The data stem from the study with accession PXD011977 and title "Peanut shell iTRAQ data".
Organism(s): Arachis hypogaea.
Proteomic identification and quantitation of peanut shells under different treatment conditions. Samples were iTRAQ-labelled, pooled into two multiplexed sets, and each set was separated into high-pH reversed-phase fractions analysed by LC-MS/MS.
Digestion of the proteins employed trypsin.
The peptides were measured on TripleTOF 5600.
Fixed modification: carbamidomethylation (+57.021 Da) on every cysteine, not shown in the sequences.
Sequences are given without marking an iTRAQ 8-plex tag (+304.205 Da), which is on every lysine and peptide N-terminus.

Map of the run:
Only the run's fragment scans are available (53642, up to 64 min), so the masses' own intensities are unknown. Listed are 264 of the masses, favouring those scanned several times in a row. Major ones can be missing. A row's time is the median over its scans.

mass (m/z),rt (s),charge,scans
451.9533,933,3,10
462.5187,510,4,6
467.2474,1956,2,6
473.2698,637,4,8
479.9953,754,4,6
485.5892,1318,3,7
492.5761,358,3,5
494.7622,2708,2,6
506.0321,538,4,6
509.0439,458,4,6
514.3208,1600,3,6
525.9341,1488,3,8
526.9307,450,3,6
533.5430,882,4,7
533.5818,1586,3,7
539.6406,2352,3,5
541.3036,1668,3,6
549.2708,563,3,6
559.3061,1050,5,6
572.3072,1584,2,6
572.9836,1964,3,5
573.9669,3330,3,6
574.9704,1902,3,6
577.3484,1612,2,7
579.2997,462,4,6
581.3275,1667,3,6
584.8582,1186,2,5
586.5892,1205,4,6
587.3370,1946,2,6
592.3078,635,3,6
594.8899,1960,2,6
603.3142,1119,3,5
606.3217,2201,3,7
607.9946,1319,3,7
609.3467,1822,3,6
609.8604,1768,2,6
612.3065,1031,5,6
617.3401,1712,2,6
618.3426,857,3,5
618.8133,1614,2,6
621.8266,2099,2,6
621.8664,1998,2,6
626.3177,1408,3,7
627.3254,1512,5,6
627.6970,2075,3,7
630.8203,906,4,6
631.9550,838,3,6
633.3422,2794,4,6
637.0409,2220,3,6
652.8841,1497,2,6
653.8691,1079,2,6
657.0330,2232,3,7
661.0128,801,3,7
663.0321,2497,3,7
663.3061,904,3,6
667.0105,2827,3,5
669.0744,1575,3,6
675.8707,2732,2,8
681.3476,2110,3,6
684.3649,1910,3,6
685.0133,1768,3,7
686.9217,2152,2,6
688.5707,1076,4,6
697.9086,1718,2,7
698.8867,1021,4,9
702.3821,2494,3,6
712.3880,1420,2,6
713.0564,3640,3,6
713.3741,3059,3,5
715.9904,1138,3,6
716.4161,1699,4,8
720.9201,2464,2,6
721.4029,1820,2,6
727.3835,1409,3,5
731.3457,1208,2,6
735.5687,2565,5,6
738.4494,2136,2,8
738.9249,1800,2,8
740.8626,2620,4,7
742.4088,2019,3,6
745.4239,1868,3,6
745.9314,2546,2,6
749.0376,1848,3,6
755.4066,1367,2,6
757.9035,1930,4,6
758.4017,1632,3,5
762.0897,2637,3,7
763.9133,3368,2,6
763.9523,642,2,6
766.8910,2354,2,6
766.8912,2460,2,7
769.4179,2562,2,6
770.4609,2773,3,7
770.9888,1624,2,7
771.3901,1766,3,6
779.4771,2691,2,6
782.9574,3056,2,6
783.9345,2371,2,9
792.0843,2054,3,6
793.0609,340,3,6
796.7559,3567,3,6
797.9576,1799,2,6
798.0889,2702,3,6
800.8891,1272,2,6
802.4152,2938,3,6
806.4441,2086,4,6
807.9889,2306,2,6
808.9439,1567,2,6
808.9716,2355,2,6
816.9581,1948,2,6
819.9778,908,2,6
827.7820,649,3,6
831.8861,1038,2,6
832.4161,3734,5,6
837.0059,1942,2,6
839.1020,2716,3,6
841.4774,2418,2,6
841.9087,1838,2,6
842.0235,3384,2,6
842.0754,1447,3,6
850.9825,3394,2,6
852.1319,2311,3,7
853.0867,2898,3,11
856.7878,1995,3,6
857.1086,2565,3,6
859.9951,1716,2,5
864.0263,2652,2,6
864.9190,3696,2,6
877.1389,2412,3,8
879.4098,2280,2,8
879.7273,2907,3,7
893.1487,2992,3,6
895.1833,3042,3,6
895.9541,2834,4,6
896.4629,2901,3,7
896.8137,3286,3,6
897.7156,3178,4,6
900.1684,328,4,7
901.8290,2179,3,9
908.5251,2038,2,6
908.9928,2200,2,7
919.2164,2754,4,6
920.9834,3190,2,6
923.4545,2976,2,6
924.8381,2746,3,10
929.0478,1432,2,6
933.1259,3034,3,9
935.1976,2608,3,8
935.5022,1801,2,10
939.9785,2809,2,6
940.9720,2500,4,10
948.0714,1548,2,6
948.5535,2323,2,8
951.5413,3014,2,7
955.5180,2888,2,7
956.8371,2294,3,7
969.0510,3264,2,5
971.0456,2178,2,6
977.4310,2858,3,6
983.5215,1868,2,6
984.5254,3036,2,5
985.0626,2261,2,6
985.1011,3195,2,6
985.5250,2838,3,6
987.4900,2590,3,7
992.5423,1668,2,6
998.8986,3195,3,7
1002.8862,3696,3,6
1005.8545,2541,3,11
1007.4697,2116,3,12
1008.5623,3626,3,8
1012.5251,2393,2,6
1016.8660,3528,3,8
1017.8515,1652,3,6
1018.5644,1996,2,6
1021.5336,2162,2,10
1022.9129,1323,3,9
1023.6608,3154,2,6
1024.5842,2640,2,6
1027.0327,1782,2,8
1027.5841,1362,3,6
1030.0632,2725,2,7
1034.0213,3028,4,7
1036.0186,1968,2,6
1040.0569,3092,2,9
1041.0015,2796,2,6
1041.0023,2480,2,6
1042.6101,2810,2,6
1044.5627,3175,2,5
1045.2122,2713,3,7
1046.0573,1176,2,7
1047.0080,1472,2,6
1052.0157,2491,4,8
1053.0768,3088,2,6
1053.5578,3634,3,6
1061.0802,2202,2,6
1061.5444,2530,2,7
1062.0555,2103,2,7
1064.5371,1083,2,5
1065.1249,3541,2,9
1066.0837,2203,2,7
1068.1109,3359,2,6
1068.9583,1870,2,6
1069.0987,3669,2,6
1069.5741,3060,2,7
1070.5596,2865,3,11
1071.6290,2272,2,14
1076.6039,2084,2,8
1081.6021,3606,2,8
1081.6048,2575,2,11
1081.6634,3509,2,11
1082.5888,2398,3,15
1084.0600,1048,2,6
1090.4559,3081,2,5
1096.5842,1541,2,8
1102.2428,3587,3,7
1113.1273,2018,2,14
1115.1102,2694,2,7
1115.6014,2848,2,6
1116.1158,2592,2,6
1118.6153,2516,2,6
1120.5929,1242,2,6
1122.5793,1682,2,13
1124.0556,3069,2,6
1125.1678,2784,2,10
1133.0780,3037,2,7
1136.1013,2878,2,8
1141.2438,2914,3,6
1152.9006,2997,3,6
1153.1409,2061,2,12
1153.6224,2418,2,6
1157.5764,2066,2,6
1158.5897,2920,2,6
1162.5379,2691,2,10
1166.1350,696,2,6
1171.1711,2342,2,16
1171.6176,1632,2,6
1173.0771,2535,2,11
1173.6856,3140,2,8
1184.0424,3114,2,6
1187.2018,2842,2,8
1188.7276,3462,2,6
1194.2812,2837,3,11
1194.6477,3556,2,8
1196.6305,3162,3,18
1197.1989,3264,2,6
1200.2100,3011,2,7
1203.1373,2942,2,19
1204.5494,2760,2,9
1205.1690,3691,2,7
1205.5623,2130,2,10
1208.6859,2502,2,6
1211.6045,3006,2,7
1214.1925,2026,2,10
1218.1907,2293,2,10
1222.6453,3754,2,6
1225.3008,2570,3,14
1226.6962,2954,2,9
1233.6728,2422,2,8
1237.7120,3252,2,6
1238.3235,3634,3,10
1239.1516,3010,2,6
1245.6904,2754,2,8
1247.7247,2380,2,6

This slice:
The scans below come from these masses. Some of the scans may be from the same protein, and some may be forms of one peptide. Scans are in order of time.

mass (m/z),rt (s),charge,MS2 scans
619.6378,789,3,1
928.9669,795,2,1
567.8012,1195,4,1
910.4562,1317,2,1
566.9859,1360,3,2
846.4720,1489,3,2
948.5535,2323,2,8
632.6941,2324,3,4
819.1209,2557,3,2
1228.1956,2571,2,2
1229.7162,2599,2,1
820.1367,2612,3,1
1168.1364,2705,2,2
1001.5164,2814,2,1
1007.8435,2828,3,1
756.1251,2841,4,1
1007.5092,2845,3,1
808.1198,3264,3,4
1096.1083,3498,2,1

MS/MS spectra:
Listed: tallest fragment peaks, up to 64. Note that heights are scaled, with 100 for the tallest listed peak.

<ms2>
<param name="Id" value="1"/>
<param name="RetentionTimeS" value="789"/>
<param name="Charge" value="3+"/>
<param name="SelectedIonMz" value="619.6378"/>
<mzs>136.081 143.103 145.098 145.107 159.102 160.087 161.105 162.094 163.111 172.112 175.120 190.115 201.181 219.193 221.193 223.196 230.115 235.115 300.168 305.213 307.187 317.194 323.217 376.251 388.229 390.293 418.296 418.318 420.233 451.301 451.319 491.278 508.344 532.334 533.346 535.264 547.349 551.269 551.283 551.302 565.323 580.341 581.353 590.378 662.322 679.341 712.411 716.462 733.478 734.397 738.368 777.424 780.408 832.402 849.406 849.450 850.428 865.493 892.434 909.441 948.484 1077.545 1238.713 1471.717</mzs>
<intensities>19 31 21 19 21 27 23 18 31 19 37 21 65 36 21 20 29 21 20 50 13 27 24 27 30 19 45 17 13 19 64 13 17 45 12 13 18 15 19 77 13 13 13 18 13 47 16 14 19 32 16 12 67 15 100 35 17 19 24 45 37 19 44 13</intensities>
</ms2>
Possible sequences:
1) LNSDDVETQYAAAR 0.99
Source protein: Proline iminopeptidase (Ahy_B10g100816, A0A444WXU4)
Fragment assignments: 175.120 y1 | 317.194 y3 | 159.102 y3²⁺ | 388.229 y4 | 551.302 y5 | 679.341 y6 | 780.408 y7 | 909.441 y8 | 418.296 b1 | 532.334 b2 | 734.397 b4 | 948.484 b6 | 1077.545 b7 | 300.168 y3-NH3 | 662.322 y6-NH3 | 832.402 b5-NH3 | 305.213 intact tag

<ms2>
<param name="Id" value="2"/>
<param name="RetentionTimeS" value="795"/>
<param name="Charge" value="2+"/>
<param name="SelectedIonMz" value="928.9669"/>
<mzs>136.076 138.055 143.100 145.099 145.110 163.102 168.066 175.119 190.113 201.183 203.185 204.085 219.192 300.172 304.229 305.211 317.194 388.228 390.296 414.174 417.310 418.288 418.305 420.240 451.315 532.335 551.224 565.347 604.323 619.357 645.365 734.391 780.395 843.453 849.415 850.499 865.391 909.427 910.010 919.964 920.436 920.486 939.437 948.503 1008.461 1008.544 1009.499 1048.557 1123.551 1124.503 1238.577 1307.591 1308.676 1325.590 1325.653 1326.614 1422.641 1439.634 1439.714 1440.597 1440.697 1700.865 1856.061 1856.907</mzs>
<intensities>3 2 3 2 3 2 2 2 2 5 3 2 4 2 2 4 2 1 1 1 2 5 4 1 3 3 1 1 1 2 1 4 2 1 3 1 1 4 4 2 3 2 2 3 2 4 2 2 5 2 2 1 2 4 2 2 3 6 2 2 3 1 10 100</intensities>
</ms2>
Same neutral mass as scan 1, in a different charge state and at about the same time. Recurring here: scan 1's b2, b4, b6, y1, y3, y4, y7 and y8.
Possible sequences:
1) LNSDDVETQYAAAR 0.99
Source protein: Proline iminopeptidase (Ahy_B10g100816, A0A444WXU4)
Fragment assignments: 175.119 y1 | 317.194 y3 | 388.228 y4 | 780.395 y7 | 909.427 y8 | 1123.551 y10 | 1238.577 y11 | 1325.590 y12 | 1439.634 y13 | 418.305 b1 | 532.335 b2 | 734.391 b4 | 849.415 b5 | 948.503 b6 | 300.172 y3-NH3 | 1307.591 y12-H2O | 1422.641 y13-NH3 | 390.296 a1 | 919.964 prec-H2O²⁺ | 136.076 imm(Y) | 305.211 intact tag

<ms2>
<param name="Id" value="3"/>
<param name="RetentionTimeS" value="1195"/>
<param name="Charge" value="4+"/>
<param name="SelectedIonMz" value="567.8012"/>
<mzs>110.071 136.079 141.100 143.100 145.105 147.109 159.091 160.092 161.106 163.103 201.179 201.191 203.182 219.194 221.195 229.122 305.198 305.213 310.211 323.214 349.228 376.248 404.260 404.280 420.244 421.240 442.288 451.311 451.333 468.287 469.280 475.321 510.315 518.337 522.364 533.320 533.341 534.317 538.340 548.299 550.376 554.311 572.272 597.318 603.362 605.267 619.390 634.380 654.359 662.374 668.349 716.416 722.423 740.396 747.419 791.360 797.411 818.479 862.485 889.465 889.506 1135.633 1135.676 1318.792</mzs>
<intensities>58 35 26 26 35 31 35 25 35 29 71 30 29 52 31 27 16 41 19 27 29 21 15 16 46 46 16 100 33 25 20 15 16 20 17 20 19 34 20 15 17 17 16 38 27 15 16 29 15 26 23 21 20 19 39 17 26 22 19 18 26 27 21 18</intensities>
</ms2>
Possible sequences:
1) ASAAGRAANGDINAADSK 0.75
2) none of these 0.25
Source protein: HTH TFE/IIEalpha-type domain-containing protein (Ahy_B03g065543, A0A445A226), if the peptide is right
Fragment assignments: 451.311 y1 | 538.340 y2 | 376.248 b1 | 534.317 b3 | 662.374 b5 | 818.479 b6 | 889.506 b7 | 634.380 a5 | 305.213 intact tag

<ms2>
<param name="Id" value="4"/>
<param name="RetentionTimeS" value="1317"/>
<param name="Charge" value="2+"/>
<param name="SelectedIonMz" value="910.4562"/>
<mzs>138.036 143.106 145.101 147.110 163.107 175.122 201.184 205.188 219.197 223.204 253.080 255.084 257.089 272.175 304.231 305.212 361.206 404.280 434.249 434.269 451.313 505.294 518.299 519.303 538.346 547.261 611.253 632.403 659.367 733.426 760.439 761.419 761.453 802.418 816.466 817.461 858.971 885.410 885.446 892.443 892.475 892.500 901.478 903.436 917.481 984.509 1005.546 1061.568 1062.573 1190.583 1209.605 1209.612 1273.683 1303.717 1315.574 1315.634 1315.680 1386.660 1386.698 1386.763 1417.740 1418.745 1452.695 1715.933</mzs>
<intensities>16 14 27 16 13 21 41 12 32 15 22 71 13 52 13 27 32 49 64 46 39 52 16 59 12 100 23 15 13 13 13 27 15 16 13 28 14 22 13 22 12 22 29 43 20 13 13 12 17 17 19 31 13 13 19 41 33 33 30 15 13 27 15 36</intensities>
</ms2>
Possible sequences:
1) EAPTVN(+0.98)QIDGEWR 0.55
2) none of these 0.45
Source protein: Coatomer subunit delta (Ahy_A09g041969, A0A445BEC7), if the peptide is right
Fragment assignments: 175.122 y1 | 547.261 y4 | 903.436 y7 | 1315.634 y11 | 1386.660 y12 | 434.249 b1 | 505.294 b2 | 917.481 b6 | 885.410 y7-H2O | 305.212 intact tag

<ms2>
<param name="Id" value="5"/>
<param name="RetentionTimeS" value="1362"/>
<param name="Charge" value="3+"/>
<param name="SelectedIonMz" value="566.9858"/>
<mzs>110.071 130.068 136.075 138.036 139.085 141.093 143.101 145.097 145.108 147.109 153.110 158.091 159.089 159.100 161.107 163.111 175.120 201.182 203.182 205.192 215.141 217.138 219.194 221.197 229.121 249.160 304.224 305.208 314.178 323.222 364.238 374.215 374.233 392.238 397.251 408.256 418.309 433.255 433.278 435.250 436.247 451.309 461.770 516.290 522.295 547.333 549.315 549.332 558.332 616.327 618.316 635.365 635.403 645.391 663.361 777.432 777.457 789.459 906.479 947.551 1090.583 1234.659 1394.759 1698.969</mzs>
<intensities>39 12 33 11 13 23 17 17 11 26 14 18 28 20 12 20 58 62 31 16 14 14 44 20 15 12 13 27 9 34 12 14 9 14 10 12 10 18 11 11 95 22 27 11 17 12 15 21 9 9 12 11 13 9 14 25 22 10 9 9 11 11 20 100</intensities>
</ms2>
Possible sequences:
1) MILDEWKR 0.98
Source protein: Elongation factor 1-gamma (Ahy_A02g008663, A0A445EF60)
Fragment assignments: 175.120 y1 | 397.251 y3²⁺ | 461.770 y4²⁺ | 436.247 b1 | 549.332 b2 | 777.457 b4 | 906.479 b5 | 158.091 y1-NH3 | 408.256 a1 | 1698.969 prec | 159.089 imm(W) | 305.208 intact tag

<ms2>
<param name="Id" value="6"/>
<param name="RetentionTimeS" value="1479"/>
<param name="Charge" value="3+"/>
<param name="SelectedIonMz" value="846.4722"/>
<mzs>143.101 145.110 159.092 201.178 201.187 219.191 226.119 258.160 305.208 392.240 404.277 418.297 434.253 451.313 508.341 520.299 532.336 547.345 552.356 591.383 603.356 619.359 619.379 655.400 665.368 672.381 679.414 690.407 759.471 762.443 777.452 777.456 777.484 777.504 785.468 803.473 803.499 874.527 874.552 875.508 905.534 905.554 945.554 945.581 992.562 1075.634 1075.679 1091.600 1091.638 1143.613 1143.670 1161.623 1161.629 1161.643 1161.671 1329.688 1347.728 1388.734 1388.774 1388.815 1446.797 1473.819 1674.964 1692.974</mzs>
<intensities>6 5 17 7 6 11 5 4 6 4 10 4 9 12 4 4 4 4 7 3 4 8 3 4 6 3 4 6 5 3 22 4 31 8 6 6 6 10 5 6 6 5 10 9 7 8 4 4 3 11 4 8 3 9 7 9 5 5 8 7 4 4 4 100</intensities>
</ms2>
Possible sequences:
1) VQASIAAN(+0.98)TWVVSGAPQTK 0.95
Source protein: Nascent polypeptide-associated complex subunit beta (Ahy_A03g016874, A0A445E4V3)
Fragment assignments: 451.313 y1 | 552.356 y2 | 777.484 y4 | 905.534 y6 | 992.562 y7 | 1091.638 y8 | 404.277 b1 | 532.336 b2 | 690.407 b4 | 803.499 b5 | 874.527 b6 | 945.554 b7 | 1161.643 b9 | 1347.728 b10 | 1446.797 b11 | 759.471 y4-H2O | 785.468 b5-H2O | 1143.613 b9-H2O | 1329.688 b10-H2O | 226.119 internal-GAP | 159.092 imm(W)

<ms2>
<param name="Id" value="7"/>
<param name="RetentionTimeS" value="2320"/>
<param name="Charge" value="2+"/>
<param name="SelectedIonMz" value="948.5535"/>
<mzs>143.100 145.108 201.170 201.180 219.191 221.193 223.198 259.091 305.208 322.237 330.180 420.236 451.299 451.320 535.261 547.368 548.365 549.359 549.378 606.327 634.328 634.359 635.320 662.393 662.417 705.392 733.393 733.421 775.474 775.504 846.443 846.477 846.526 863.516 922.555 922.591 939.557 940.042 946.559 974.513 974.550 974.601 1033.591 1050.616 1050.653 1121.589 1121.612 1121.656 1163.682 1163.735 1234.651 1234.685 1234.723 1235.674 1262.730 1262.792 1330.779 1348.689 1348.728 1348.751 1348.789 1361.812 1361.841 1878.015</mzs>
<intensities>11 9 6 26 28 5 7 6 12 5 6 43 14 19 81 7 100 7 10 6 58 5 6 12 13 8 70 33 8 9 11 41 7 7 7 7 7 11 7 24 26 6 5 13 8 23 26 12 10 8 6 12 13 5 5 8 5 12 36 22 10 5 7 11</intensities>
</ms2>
Possible sequences:
1) DDVVIQFLNPK 0.99
Source protein: Nascent polypeptide-associated complex subunit beta (Ahy_A03g016874, A0A445E4V3)
Fragment assignments: 451.320 y1 | 548.365 y2 | 662.417 y3 | 775.504 y4 | 922.555 y5 | 1050.616 y6 | 1163.682 y7 | 1262.792 y8 | 1361.841 y9 | 420.236 b1 | 535.261 b2 | 634.328 b3 | 733.393 b4 | 846.477 b5 | 974.550 b6 | 1121.612 b7 | 1234.685 b8 | 1348.751 b9 | 1033.591 y6-NH3 | 606.327 a3 | 939.557 prec-H2O²⁺ | 940.042 prec-NH3²⁺ | 305.208 intact tag

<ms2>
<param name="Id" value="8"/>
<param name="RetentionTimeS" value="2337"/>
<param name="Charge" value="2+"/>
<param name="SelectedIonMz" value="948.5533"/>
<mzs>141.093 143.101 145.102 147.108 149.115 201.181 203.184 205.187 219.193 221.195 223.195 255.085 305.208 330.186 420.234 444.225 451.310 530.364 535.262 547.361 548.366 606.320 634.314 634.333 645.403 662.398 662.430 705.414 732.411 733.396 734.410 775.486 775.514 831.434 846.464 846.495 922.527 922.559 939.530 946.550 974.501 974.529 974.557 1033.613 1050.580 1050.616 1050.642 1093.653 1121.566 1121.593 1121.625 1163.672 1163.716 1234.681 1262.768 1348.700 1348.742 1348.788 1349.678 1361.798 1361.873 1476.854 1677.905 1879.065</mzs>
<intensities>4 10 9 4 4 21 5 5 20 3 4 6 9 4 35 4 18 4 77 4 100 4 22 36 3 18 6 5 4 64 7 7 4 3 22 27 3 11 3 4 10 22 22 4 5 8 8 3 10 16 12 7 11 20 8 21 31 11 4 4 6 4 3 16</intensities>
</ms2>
The same precursor as scan 7 and at about the same time. The peaks in common include scan 7's b8, b9, y1, y2, y4, y5, y6 and y8.
Possible sequences:
1) DDVVIQFLNPK 0.99
Source protein: Nascent polypeptide-associated complex subunit beta (Ahy_A03g016874, A0A445E4V3)
Fragment assignments: 451.310 y1 | 548.366 y2 | 662.398 y3 | 775.486 y4 | 922.559 y5 | 1050.616 y6 | 1163.716 y7 | 1262.768 y8 | 1476.854 y10 | 420.234 b1 | 535.262 b2 | 634.333 b3 | 733.396 b4 | 846.495 b5 | 974.557 b6 | 1121.625 b7 | 1234.681 b8 | 1348.742 b9 | 1033.613 y6-NH3 | 939.530 prec-H2O²⁺ | 305.208 intact tag

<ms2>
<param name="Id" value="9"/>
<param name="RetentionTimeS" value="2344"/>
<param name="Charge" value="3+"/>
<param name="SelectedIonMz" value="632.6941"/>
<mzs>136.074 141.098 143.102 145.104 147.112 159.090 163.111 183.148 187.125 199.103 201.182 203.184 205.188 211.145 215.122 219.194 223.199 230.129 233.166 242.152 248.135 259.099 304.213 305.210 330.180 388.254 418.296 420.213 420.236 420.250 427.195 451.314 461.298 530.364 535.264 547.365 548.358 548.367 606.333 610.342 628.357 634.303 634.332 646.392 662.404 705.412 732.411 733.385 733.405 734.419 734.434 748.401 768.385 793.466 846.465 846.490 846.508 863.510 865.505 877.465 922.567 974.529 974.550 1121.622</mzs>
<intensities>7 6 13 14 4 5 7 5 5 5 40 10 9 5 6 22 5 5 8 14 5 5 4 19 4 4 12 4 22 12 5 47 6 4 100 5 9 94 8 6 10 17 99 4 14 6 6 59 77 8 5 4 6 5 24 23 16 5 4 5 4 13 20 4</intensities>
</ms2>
The same neutral mass as scan 8, at another charge and at about the same time. Recurring here: scan 8's b4, b5, b6, b7, y1, y2, y3 and y5.
Possible sequences:
1) DDVVIQFLNPK 0.99
Source protein: Nascent polypeptide-associated complex subunit beta (Ahy_A03g016874, A0A445E4V3)
Fragment assignments: 451.314 y1 | 548.367 y2 | 662.404 y3 | 388.254 y4²⁺ | 922.567 y5 | 420.236 b1 | 535.264 b2 | 634.332 b3 | 733.405 b4 | 846.490 b5 | 974.550 b6 | 1121.622 b7 | 606.333 a3 | 705.412 a4 | 305.210 intact tag

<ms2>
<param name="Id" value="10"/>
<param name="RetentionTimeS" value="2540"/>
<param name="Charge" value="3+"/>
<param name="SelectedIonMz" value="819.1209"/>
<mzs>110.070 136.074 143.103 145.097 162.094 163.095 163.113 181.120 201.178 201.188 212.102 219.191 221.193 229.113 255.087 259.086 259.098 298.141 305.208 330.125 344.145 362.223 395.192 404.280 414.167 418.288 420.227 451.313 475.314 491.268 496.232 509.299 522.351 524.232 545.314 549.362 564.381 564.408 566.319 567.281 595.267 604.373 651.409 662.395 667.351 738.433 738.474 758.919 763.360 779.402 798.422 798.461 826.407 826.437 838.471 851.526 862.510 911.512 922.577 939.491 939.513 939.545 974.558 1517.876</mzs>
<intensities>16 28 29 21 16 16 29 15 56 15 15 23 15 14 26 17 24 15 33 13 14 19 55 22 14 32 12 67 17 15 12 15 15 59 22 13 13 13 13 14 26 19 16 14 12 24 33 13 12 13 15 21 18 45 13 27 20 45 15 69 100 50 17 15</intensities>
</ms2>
Possible sequences:
1) GFGPYLPPAEEAAISSLK 0.90
Source protein: Elongation factor 1-gamma (Ahy_A02g008663, A0A445EF60)
Fragment assignments: 451.313 y1 | 564.408 y2 | 738.474 y4 | 851.526 y5 | 922.577 y6 | 758.919 y12²⁺ | 509.299 b2 | 566.319 b3 | 826.437 b5 | 939.513 b6 | 330.125 internal-AEE | 524.232 internal-PPAEE | 595.267 internal-PPAEEA | 136.074 imm(Y) | 305.208 intact tag

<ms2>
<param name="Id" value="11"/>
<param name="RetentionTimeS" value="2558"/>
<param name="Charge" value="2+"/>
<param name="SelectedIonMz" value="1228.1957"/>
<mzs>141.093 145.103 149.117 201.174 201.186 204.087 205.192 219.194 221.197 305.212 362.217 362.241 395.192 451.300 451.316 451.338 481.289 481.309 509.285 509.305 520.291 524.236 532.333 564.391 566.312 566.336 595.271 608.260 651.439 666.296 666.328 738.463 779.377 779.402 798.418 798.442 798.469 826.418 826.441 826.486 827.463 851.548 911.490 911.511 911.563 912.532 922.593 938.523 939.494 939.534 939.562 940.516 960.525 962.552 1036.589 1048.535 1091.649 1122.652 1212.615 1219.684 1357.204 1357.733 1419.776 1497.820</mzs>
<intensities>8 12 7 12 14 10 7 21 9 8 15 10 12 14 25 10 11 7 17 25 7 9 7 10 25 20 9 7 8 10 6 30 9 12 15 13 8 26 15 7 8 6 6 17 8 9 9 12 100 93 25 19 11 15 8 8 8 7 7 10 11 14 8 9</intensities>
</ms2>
Same neutral mass as scan 10, at another charge and at about the same time. Recurring here: that scan's b2, b5, b6, y1, y4 and y6.
Possible sequences:
1) GFGPYLPPAEEAAISSLK 0.99
Source protein: Elongation factor 1-gamma (Ahy_A02g008663, A0A445EF60)
Fragment assignments: 451.316 y1 | 564.391 y2 | 651.439 y3 | 738.463 y4 | 851.548 y5 | 922.593 y6 | 1122.652 y8 | 1419.776 y11 | 509.305 b2 | 826.441 b5 | 939.534 b6 | 1036.589 b7 | 481.309 a2 | 798.442 a5 | 1219.684 prec-NH3²⁺ | 395.192 internal-PPAE | 524.236 internal-PPAEE | 595.271 internal-PPAEEA | 305.212 intact tag

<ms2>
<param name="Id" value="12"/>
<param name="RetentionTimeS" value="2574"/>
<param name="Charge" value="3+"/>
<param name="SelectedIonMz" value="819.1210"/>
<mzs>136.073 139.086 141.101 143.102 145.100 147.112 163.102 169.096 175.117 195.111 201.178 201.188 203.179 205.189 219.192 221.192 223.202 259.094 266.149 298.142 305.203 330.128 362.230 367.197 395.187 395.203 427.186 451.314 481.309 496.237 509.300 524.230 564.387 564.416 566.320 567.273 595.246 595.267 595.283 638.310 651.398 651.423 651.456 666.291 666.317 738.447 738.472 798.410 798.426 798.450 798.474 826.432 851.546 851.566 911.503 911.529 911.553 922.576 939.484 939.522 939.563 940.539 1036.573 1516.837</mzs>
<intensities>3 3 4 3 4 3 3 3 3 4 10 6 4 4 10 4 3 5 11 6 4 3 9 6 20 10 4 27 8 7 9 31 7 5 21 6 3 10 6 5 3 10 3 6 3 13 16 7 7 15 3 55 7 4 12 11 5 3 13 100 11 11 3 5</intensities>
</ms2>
Same precursor as scan 10. The peaks in common include that scan's b2, b3, b5, b6, y1, y4, y5 and y6.
Possible sequences:
1) GFGPYLPPAEEAAISSLK 0.99
Source protein: Elongation factor 1-gamma (Ahy_A02g008663, A0A445EF60)
Fragment assignments: 451.314 y1 | 564.387 y2 | 651.423 y3 | 738.472 y4 | 851.546 y5 | 922.576 y6 | 1516.837 y12 | 362.230 b1 | 509.300 b2 | 566.320 b3 | 826.432 b5 | 939.522 b6 | 1036.573 b7 | 481.309 a2 | 141.101 internal-PA-CO | 169.096 internal-PA | 195.111 internal-PP | 266.149 internal-PPA | 330.128 internal-AEE | 395.187 internal-PPAE | 524.230 internal-PPAEE | 595.267 internal-PPAEEA | 136.073 imm(Y)

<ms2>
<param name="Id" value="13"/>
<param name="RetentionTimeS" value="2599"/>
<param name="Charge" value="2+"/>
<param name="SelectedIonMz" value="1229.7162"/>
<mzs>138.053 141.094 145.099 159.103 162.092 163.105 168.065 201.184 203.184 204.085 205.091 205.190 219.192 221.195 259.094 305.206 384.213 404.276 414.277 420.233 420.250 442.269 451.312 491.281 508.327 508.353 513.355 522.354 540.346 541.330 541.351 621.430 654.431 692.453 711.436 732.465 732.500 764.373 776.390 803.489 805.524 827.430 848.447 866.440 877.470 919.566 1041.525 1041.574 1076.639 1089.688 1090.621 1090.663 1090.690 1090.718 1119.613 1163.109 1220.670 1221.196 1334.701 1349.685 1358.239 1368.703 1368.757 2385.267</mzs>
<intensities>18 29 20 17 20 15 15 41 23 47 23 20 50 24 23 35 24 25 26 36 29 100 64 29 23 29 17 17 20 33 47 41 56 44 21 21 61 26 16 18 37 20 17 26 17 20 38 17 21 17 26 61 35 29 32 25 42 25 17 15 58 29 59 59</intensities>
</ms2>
Possible sequences:
1) HVLGTNDVIDGLDIALGK 0.99
Source protein: ER membrane protein complex subunit 1 (Ahy_A10g048168, A0A445B4I2)
Fragment assignments: 451.312 y1 | 621.430 y3 | 692.453 y4 | 1090.690 y8 | 442.269 b1 | 541.330 b2 | 654.431 b3 | 711.436 b4 | 1041.574 b7 | 1368.757 b10 | 827.430 b13²⁺ | 414.277 a1 | 513.355 a2 | 1221.196 prec-NH3²⁺

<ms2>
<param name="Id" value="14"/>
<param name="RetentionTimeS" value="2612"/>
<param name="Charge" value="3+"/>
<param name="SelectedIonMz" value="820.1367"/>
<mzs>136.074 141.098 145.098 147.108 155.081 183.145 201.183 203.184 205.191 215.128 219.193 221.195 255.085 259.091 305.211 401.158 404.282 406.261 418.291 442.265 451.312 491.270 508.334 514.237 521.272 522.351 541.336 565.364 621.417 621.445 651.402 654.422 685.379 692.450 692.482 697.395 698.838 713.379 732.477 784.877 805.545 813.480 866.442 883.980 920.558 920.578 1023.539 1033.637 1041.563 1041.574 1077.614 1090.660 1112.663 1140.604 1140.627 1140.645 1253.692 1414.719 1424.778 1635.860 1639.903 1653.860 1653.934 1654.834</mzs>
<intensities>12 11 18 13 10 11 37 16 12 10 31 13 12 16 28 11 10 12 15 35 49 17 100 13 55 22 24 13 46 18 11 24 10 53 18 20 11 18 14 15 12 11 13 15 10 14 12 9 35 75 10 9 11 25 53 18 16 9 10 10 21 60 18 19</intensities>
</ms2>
Same neutral mass as scan 13, in a different charge state and at about the same time. Shared peaks include scan 13's b1, b2, b3, b7, y1, y3 and y4.
Possible sequences:
1) HVLGTNDVIDGLDIALGK 0.99
Source protein: ER membrane protein complex subunit 1 (Ahy_A10g048168, A0A445B4I2)
Fragment assignments: 451.312 y1 | 508.334 y2 | 621.417 y3 | 692.450 y4 | 805.545 y5 | 920.578 y6 | 1033.637 y7 | 1090.660 y8 | 442.265 b1 | 541.336 b2 | 654.422 b3 | 1041.563 b7 | 521.272 b7²⁺ | 1140.627 b8 | 1253.692 b9 | 713.379 b11²⁺ | 1653.860 b13 | 883.980 b14²⁺ | 1023.539 b7-H2O | 1635.860 b13-H2O | 305.211 intact tag

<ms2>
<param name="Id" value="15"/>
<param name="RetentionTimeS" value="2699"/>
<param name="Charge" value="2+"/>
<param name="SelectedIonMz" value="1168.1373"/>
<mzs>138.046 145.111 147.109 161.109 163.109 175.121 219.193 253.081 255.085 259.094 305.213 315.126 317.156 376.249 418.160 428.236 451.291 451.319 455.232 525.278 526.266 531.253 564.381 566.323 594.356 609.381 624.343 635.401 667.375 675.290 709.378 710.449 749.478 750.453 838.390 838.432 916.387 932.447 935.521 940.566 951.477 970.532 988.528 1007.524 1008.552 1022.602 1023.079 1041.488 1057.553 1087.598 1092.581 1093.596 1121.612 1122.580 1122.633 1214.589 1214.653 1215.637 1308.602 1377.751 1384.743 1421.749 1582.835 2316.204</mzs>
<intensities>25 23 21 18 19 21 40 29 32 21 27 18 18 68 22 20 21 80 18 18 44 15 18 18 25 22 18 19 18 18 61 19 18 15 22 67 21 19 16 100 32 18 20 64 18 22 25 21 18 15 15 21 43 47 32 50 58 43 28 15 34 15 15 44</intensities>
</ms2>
Possible sequences:
1) AFADEIGIPFMETSAK 0.99
Source protein: Ras-related protein (Ahy_A09g045975, A0A445BNK4)
Fragment assignments: 451.319 y1 | 609.381 y3 | 710.449 y4 | 970.532 y6 | 1214.653 y8 | 1384.743 y10 | 376.249 b1 | 594.356 b3 | 709.378 b4 | 838.432 b5 | 1121.612 b8 | 305.213 intact tag

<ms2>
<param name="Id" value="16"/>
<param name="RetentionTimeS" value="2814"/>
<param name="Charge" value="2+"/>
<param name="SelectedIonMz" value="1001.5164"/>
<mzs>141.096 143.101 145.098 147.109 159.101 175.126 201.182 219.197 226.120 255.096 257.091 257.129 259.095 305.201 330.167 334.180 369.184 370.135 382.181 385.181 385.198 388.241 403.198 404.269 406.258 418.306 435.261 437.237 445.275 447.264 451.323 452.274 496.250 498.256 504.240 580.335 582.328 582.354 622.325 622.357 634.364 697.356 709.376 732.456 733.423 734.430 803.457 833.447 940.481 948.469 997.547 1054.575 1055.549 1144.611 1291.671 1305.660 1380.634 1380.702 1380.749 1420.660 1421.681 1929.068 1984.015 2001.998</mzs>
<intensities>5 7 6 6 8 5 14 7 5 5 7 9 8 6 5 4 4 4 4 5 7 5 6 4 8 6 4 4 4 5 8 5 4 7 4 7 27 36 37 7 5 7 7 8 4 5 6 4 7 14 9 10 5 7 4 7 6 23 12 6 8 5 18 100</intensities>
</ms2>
Possible sequences:
1) TTDPNDIMLN(+0.98)FFLR 0.30
2) TTDPNDIMLN(+0.98)FFIR 0.30
3) none of these 0.40
Leucine and isoleucine cannot be told apart here.
Source protein: Glycosyltransferase (Ahy_A06g030587, A0A445CWT8), if the peptide is right
Fragment assignments (first sequence): 582.328 y4 | 697.356 y5 | 1054.575 y8 | 1380.702 y11 | 406.258 b1 | 622.325 b3 | 833.447 b5 | 948.469 b6 | 1305.660 b9

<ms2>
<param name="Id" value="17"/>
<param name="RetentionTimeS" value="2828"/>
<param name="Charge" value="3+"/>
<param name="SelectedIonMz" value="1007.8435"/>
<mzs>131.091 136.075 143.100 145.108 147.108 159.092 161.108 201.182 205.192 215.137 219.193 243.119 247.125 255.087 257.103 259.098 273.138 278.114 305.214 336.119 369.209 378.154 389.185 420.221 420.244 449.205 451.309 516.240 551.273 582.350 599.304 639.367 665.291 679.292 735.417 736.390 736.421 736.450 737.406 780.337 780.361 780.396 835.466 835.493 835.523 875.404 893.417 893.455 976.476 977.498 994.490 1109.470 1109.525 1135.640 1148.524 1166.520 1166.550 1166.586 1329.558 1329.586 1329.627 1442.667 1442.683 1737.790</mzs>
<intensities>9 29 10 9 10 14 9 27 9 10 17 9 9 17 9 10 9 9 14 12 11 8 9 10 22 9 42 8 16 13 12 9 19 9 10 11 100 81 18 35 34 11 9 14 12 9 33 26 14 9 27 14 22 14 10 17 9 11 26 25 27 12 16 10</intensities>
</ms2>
Possible sequences:
1) DMNDITN(+0.98)GYLETTINWVPGMK 0.95
Source protein: Glycosyltransferase (Ahy_A06g030587, A0A445CWT8)
Fragment assignments: 451.309 y1 | 582.350 y2 | 639.367 y3 | 736.421 y4 | 835.493 y5 | 1135.640 y7 | 420.244 b1 | 551.273 b2 | 780.361 b4 | 893.417 b5 | 994.490 b6 | 1109.525 b7 | 1166.520 b8 | 1329.586 b9 | 1442.683 b10 | 875.404 b5-H2O | 976.476 b6-H2O | 1148.524 b8-H2O | 336.119 internal-N(+0.98)GY | 136.075 imm(Y) | 159.092 imm(W)

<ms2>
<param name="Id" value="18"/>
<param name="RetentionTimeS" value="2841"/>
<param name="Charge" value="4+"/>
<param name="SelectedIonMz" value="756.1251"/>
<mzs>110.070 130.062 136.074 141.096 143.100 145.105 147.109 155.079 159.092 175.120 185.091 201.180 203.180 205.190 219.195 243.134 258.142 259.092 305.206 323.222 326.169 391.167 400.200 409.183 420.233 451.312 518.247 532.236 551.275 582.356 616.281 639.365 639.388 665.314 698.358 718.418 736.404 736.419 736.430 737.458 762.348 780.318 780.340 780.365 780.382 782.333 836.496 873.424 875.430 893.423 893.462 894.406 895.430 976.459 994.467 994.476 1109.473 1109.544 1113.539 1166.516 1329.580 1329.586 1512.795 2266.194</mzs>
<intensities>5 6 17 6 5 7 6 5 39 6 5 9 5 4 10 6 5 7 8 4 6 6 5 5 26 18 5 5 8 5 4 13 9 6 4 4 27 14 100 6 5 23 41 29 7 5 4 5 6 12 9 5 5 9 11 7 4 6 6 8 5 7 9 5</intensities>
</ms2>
The same neutral mass as scan 17, in a different charge state and at about the same time. Recurring here: that scan's b2, b5, b6, b8, b9, y1, y2 and y4.
Possible sequences:
1) DMNDITN(+0.98)GYLETTINWVPGMK 0.90
Source protein: Glycosyltransferase (Ahy_A06g030587, A0A445CWT8)
Fragment assignments: 451.312 y1 | 582.356 y2 | 639.388 y3 | 736.430 y4 | 420.233 b1 | 551.275 b2 | 665.314 b3 | 780.340 b4 | 893.423 b5 | 994.476 b6 | 1166.516 b8 | 1329.586 b9 | 718.418 y4-H2O | 762.348 b4-H2O | 875.430 b5-H2O | 976.459 b6-H2O | 155.079 internal-PG | 136.074 imm(Y) | 159.092 imm(W)

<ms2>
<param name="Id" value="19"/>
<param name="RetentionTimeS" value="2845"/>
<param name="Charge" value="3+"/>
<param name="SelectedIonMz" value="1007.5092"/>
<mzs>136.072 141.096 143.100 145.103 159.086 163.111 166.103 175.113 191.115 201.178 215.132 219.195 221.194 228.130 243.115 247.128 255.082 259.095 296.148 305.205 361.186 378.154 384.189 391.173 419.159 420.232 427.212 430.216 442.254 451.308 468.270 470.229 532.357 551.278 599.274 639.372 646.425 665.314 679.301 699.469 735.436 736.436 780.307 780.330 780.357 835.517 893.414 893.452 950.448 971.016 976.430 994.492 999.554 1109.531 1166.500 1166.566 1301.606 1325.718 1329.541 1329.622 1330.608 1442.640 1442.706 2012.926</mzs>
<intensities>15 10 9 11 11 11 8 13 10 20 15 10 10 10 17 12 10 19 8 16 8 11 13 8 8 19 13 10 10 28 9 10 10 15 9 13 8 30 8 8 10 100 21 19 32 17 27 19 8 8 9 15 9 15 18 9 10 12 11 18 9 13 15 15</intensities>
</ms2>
Compared with scan 18, the neutral mass is about 0.97 Da lighter. The peaks in common include scan 18's b1, b2, b3, b4, b6 and y4.
Possible sequences:
1) DMNDITNGYLETTINWVPGMK 0.90
Source protein: Glycosyltransferase (Ahy_A06g030587, A0A445CWT8)
Fragment assignments: 639.372 y3 | 736.436 y4 | 835.517 y5 | 420.232 b1 | 551.278 b2 | 665.314 b3 | 780.357 b4 | 994.492 b6

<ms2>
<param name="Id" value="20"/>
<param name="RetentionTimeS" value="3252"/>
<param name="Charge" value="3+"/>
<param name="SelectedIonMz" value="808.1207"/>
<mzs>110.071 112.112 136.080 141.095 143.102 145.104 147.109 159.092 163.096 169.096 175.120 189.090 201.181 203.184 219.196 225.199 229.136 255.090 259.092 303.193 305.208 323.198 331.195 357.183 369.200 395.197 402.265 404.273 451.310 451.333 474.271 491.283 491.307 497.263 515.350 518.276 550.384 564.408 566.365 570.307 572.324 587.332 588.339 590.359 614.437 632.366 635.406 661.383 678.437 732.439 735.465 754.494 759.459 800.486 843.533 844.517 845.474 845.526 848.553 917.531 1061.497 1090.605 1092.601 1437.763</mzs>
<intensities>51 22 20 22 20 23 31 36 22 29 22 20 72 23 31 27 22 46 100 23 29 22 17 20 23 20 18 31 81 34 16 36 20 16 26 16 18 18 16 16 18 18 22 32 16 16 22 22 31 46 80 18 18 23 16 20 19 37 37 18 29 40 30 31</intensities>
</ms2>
Possible sequences:
1) WVAAINTTFEHIGGGLK 0.99
Source protein: AAA+ ATPase domain-containing protein (Ahy_B03g067605, A0A445A7B0)
Fragment assignments: 451.310 y1 | 564.408 y2 | 678.437 y4 | 735.465 y5 | 848.553 y6 | 491.283 b1 | 590.359 b2 | 732.439 b4 | 845.526 b5 | 1437.763 b10 | 110.071 imm(H) | 159.092 imm(W)

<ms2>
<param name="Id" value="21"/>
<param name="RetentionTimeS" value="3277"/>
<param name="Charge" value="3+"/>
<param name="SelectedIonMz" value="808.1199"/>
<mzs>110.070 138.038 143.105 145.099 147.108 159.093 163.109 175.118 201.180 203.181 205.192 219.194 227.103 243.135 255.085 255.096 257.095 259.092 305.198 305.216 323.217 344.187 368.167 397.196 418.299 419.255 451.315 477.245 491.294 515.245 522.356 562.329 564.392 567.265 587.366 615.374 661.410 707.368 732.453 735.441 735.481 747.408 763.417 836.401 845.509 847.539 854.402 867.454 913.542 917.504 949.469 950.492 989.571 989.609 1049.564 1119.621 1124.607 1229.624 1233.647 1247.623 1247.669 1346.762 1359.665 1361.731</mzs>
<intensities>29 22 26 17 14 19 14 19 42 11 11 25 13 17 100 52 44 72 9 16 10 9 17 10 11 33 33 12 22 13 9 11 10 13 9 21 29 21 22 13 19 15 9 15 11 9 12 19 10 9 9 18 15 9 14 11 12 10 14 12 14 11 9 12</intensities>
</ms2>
The same precursor as scan 20 and at about the same time. The peaks in common include that scan's b1, b5, y1 and y5.
Possible sequences:
1) WVAAINTTFEHIGGGLK 0.65
2) none of these 0.35
Source protein: AAA+ ATPase domain-containing protein (Ahy_B03g067605, A0A445A7B0), if the peptide is right
Fragment assignments: 451.315 y1 | 564.392 y2 | 735.481 y5 | 491.294 b1 | 661.410 b3 | 845.509 b5 | 110.070 imm(H) | 159.093 imm(W)

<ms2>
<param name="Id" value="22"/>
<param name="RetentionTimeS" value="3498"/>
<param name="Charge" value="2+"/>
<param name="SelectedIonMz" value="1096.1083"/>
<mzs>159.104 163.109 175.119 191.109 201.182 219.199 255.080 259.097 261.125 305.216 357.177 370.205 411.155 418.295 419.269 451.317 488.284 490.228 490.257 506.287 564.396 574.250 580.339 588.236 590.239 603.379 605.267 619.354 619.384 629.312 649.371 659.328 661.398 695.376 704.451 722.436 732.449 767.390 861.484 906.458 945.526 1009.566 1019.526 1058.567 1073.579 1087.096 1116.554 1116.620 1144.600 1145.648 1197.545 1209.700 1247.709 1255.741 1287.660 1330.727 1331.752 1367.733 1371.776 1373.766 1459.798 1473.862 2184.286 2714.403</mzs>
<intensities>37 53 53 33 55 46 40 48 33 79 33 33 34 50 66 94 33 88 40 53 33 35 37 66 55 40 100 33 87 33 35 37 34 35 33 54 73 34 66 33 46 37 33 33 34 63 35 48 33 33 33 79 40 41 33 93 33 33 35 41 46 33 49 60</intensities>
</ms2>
Possible sequences:
1) NSILEWSILLIDNSNR 0.99
Source protein: Coatomer subunit delta (Ahy_A09g041969, A0A445BEC7)
Fragment assignments: 175.119 y1 | 490.228 y4 | 605.267 y5 | 1330.727 y11 | 506.287 b2 | 619.384 b3 | 732.449 b4 | 861.484 b5 | 1247.709 b8 | 1473.862 b10 | 588.236 y5-NH3 | 488.284 b2-H2O | 1116.620 b7-H2O | 1087.096 prec-H2O²⁺

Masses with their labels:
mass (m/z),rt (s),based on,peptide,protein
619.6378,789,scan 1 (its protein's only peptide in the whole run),LNSDDVETQYAAAR,Proline iminopeptidase (A0A444WXU4) (rests on one peptide)
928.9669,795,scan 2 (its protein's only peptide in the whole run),LNSDDVETQYAAAR,Proline iminopeptidase (A0A444WXU4) (rests on one peptide)
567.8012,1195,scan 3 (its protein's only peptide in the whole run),ASAAGRAANGDINAADSK (uncertain),"HTH TFE/IIEalpha-type domain-containing protein (A0A445A226), if the peptide is right (rests on one peptide)"
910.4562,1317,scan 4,EAPTVN(+0.98)QIDGEWR (uncertain),"Coatomer subunit delta (A0A445BEC7), if the peptide is right"
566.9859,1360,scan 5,MILDEWKR,Elongation factor 1-gamma (A0A445EF60)
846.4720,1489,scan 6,VQASIAAN(+0.98)TWVVSGAPQTK,Nascent polypeptide-associated complex subunit beta (A0A445E4V3)
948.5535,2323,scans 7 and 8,DDVVIQFLNPK,Nascent polypeptide-associated complex subunit beta (A0A445E4V3)
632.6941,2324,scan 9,DDVVIQFLNPK,Nascent polypeptide-associated complex subunit beta (A0A445E4V3)
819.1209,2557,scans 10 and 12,GFGPYLPPAEEAAISSLK,Elongation factor 1-gamma (A0A445EF60)
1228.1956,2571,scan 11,GFGPYLPPAEEAAISSLK,Elongation factor 1-gamma (A0A445EF60)
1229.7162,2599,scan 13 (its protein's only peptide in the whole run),HVLGTNDVIDGLDIALGK,ER membrane protein complex subunit 1 (A0A445B4I2) (rests on one peptide)
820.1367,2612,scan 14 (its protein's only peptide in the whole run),HVLGTNDVIDGLDIALGK,ER membrane protein complex subunit 1 (A0A445B4I2) (rests on one peptide)
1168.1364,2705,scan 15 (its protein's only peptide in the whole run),AFADEIGIPFMETSAK,Ras-related protein (A0A445BNK4) (rests on one peptide)
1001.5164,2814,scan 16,TTDPNDIMLN(+0.98)FFLR (only a guess),"Glycosyltransferase (A0A445CWT8), if the peptide is right"
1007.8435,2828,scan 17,DMNDITN(+0.98)GYLETTINWVPGMK,Glycosyltransferase (A0A445CWT8)
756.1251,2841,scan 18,DMNDITN(+0.98)GYLETTINWVPGMK,Glycosyltransferase (A0A445CWT8)
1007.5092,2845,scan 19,DMNDITNGYLETTINWVPGMK,Glycosyltransferase (A0A445CWT8)
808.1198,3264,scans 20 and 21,WVAAINTTFEHIGGGLK,AAA+ ATPase domain-containing protein (A0A445A7B0)
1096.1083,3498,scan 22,NSILEWSILLIDNSNR,Coatomer subunit delta (A0A445BEC7)

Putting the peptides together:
- Scans 5, 10, 11 and 12: 2 peptides of Elongation factor 1-gamma (Ahy_A02g008663, A0A445EF60). These scans cover residues 118-135 and 274-281 of its 422 residues.
- Scans 6, 7, 8 and 9: 2 peptides of Nascent polypeptide-associated complex subunit beta (Ahy_A03g016874, A0A445E4V3). These scans cover residues 62-91 of its 159 residues.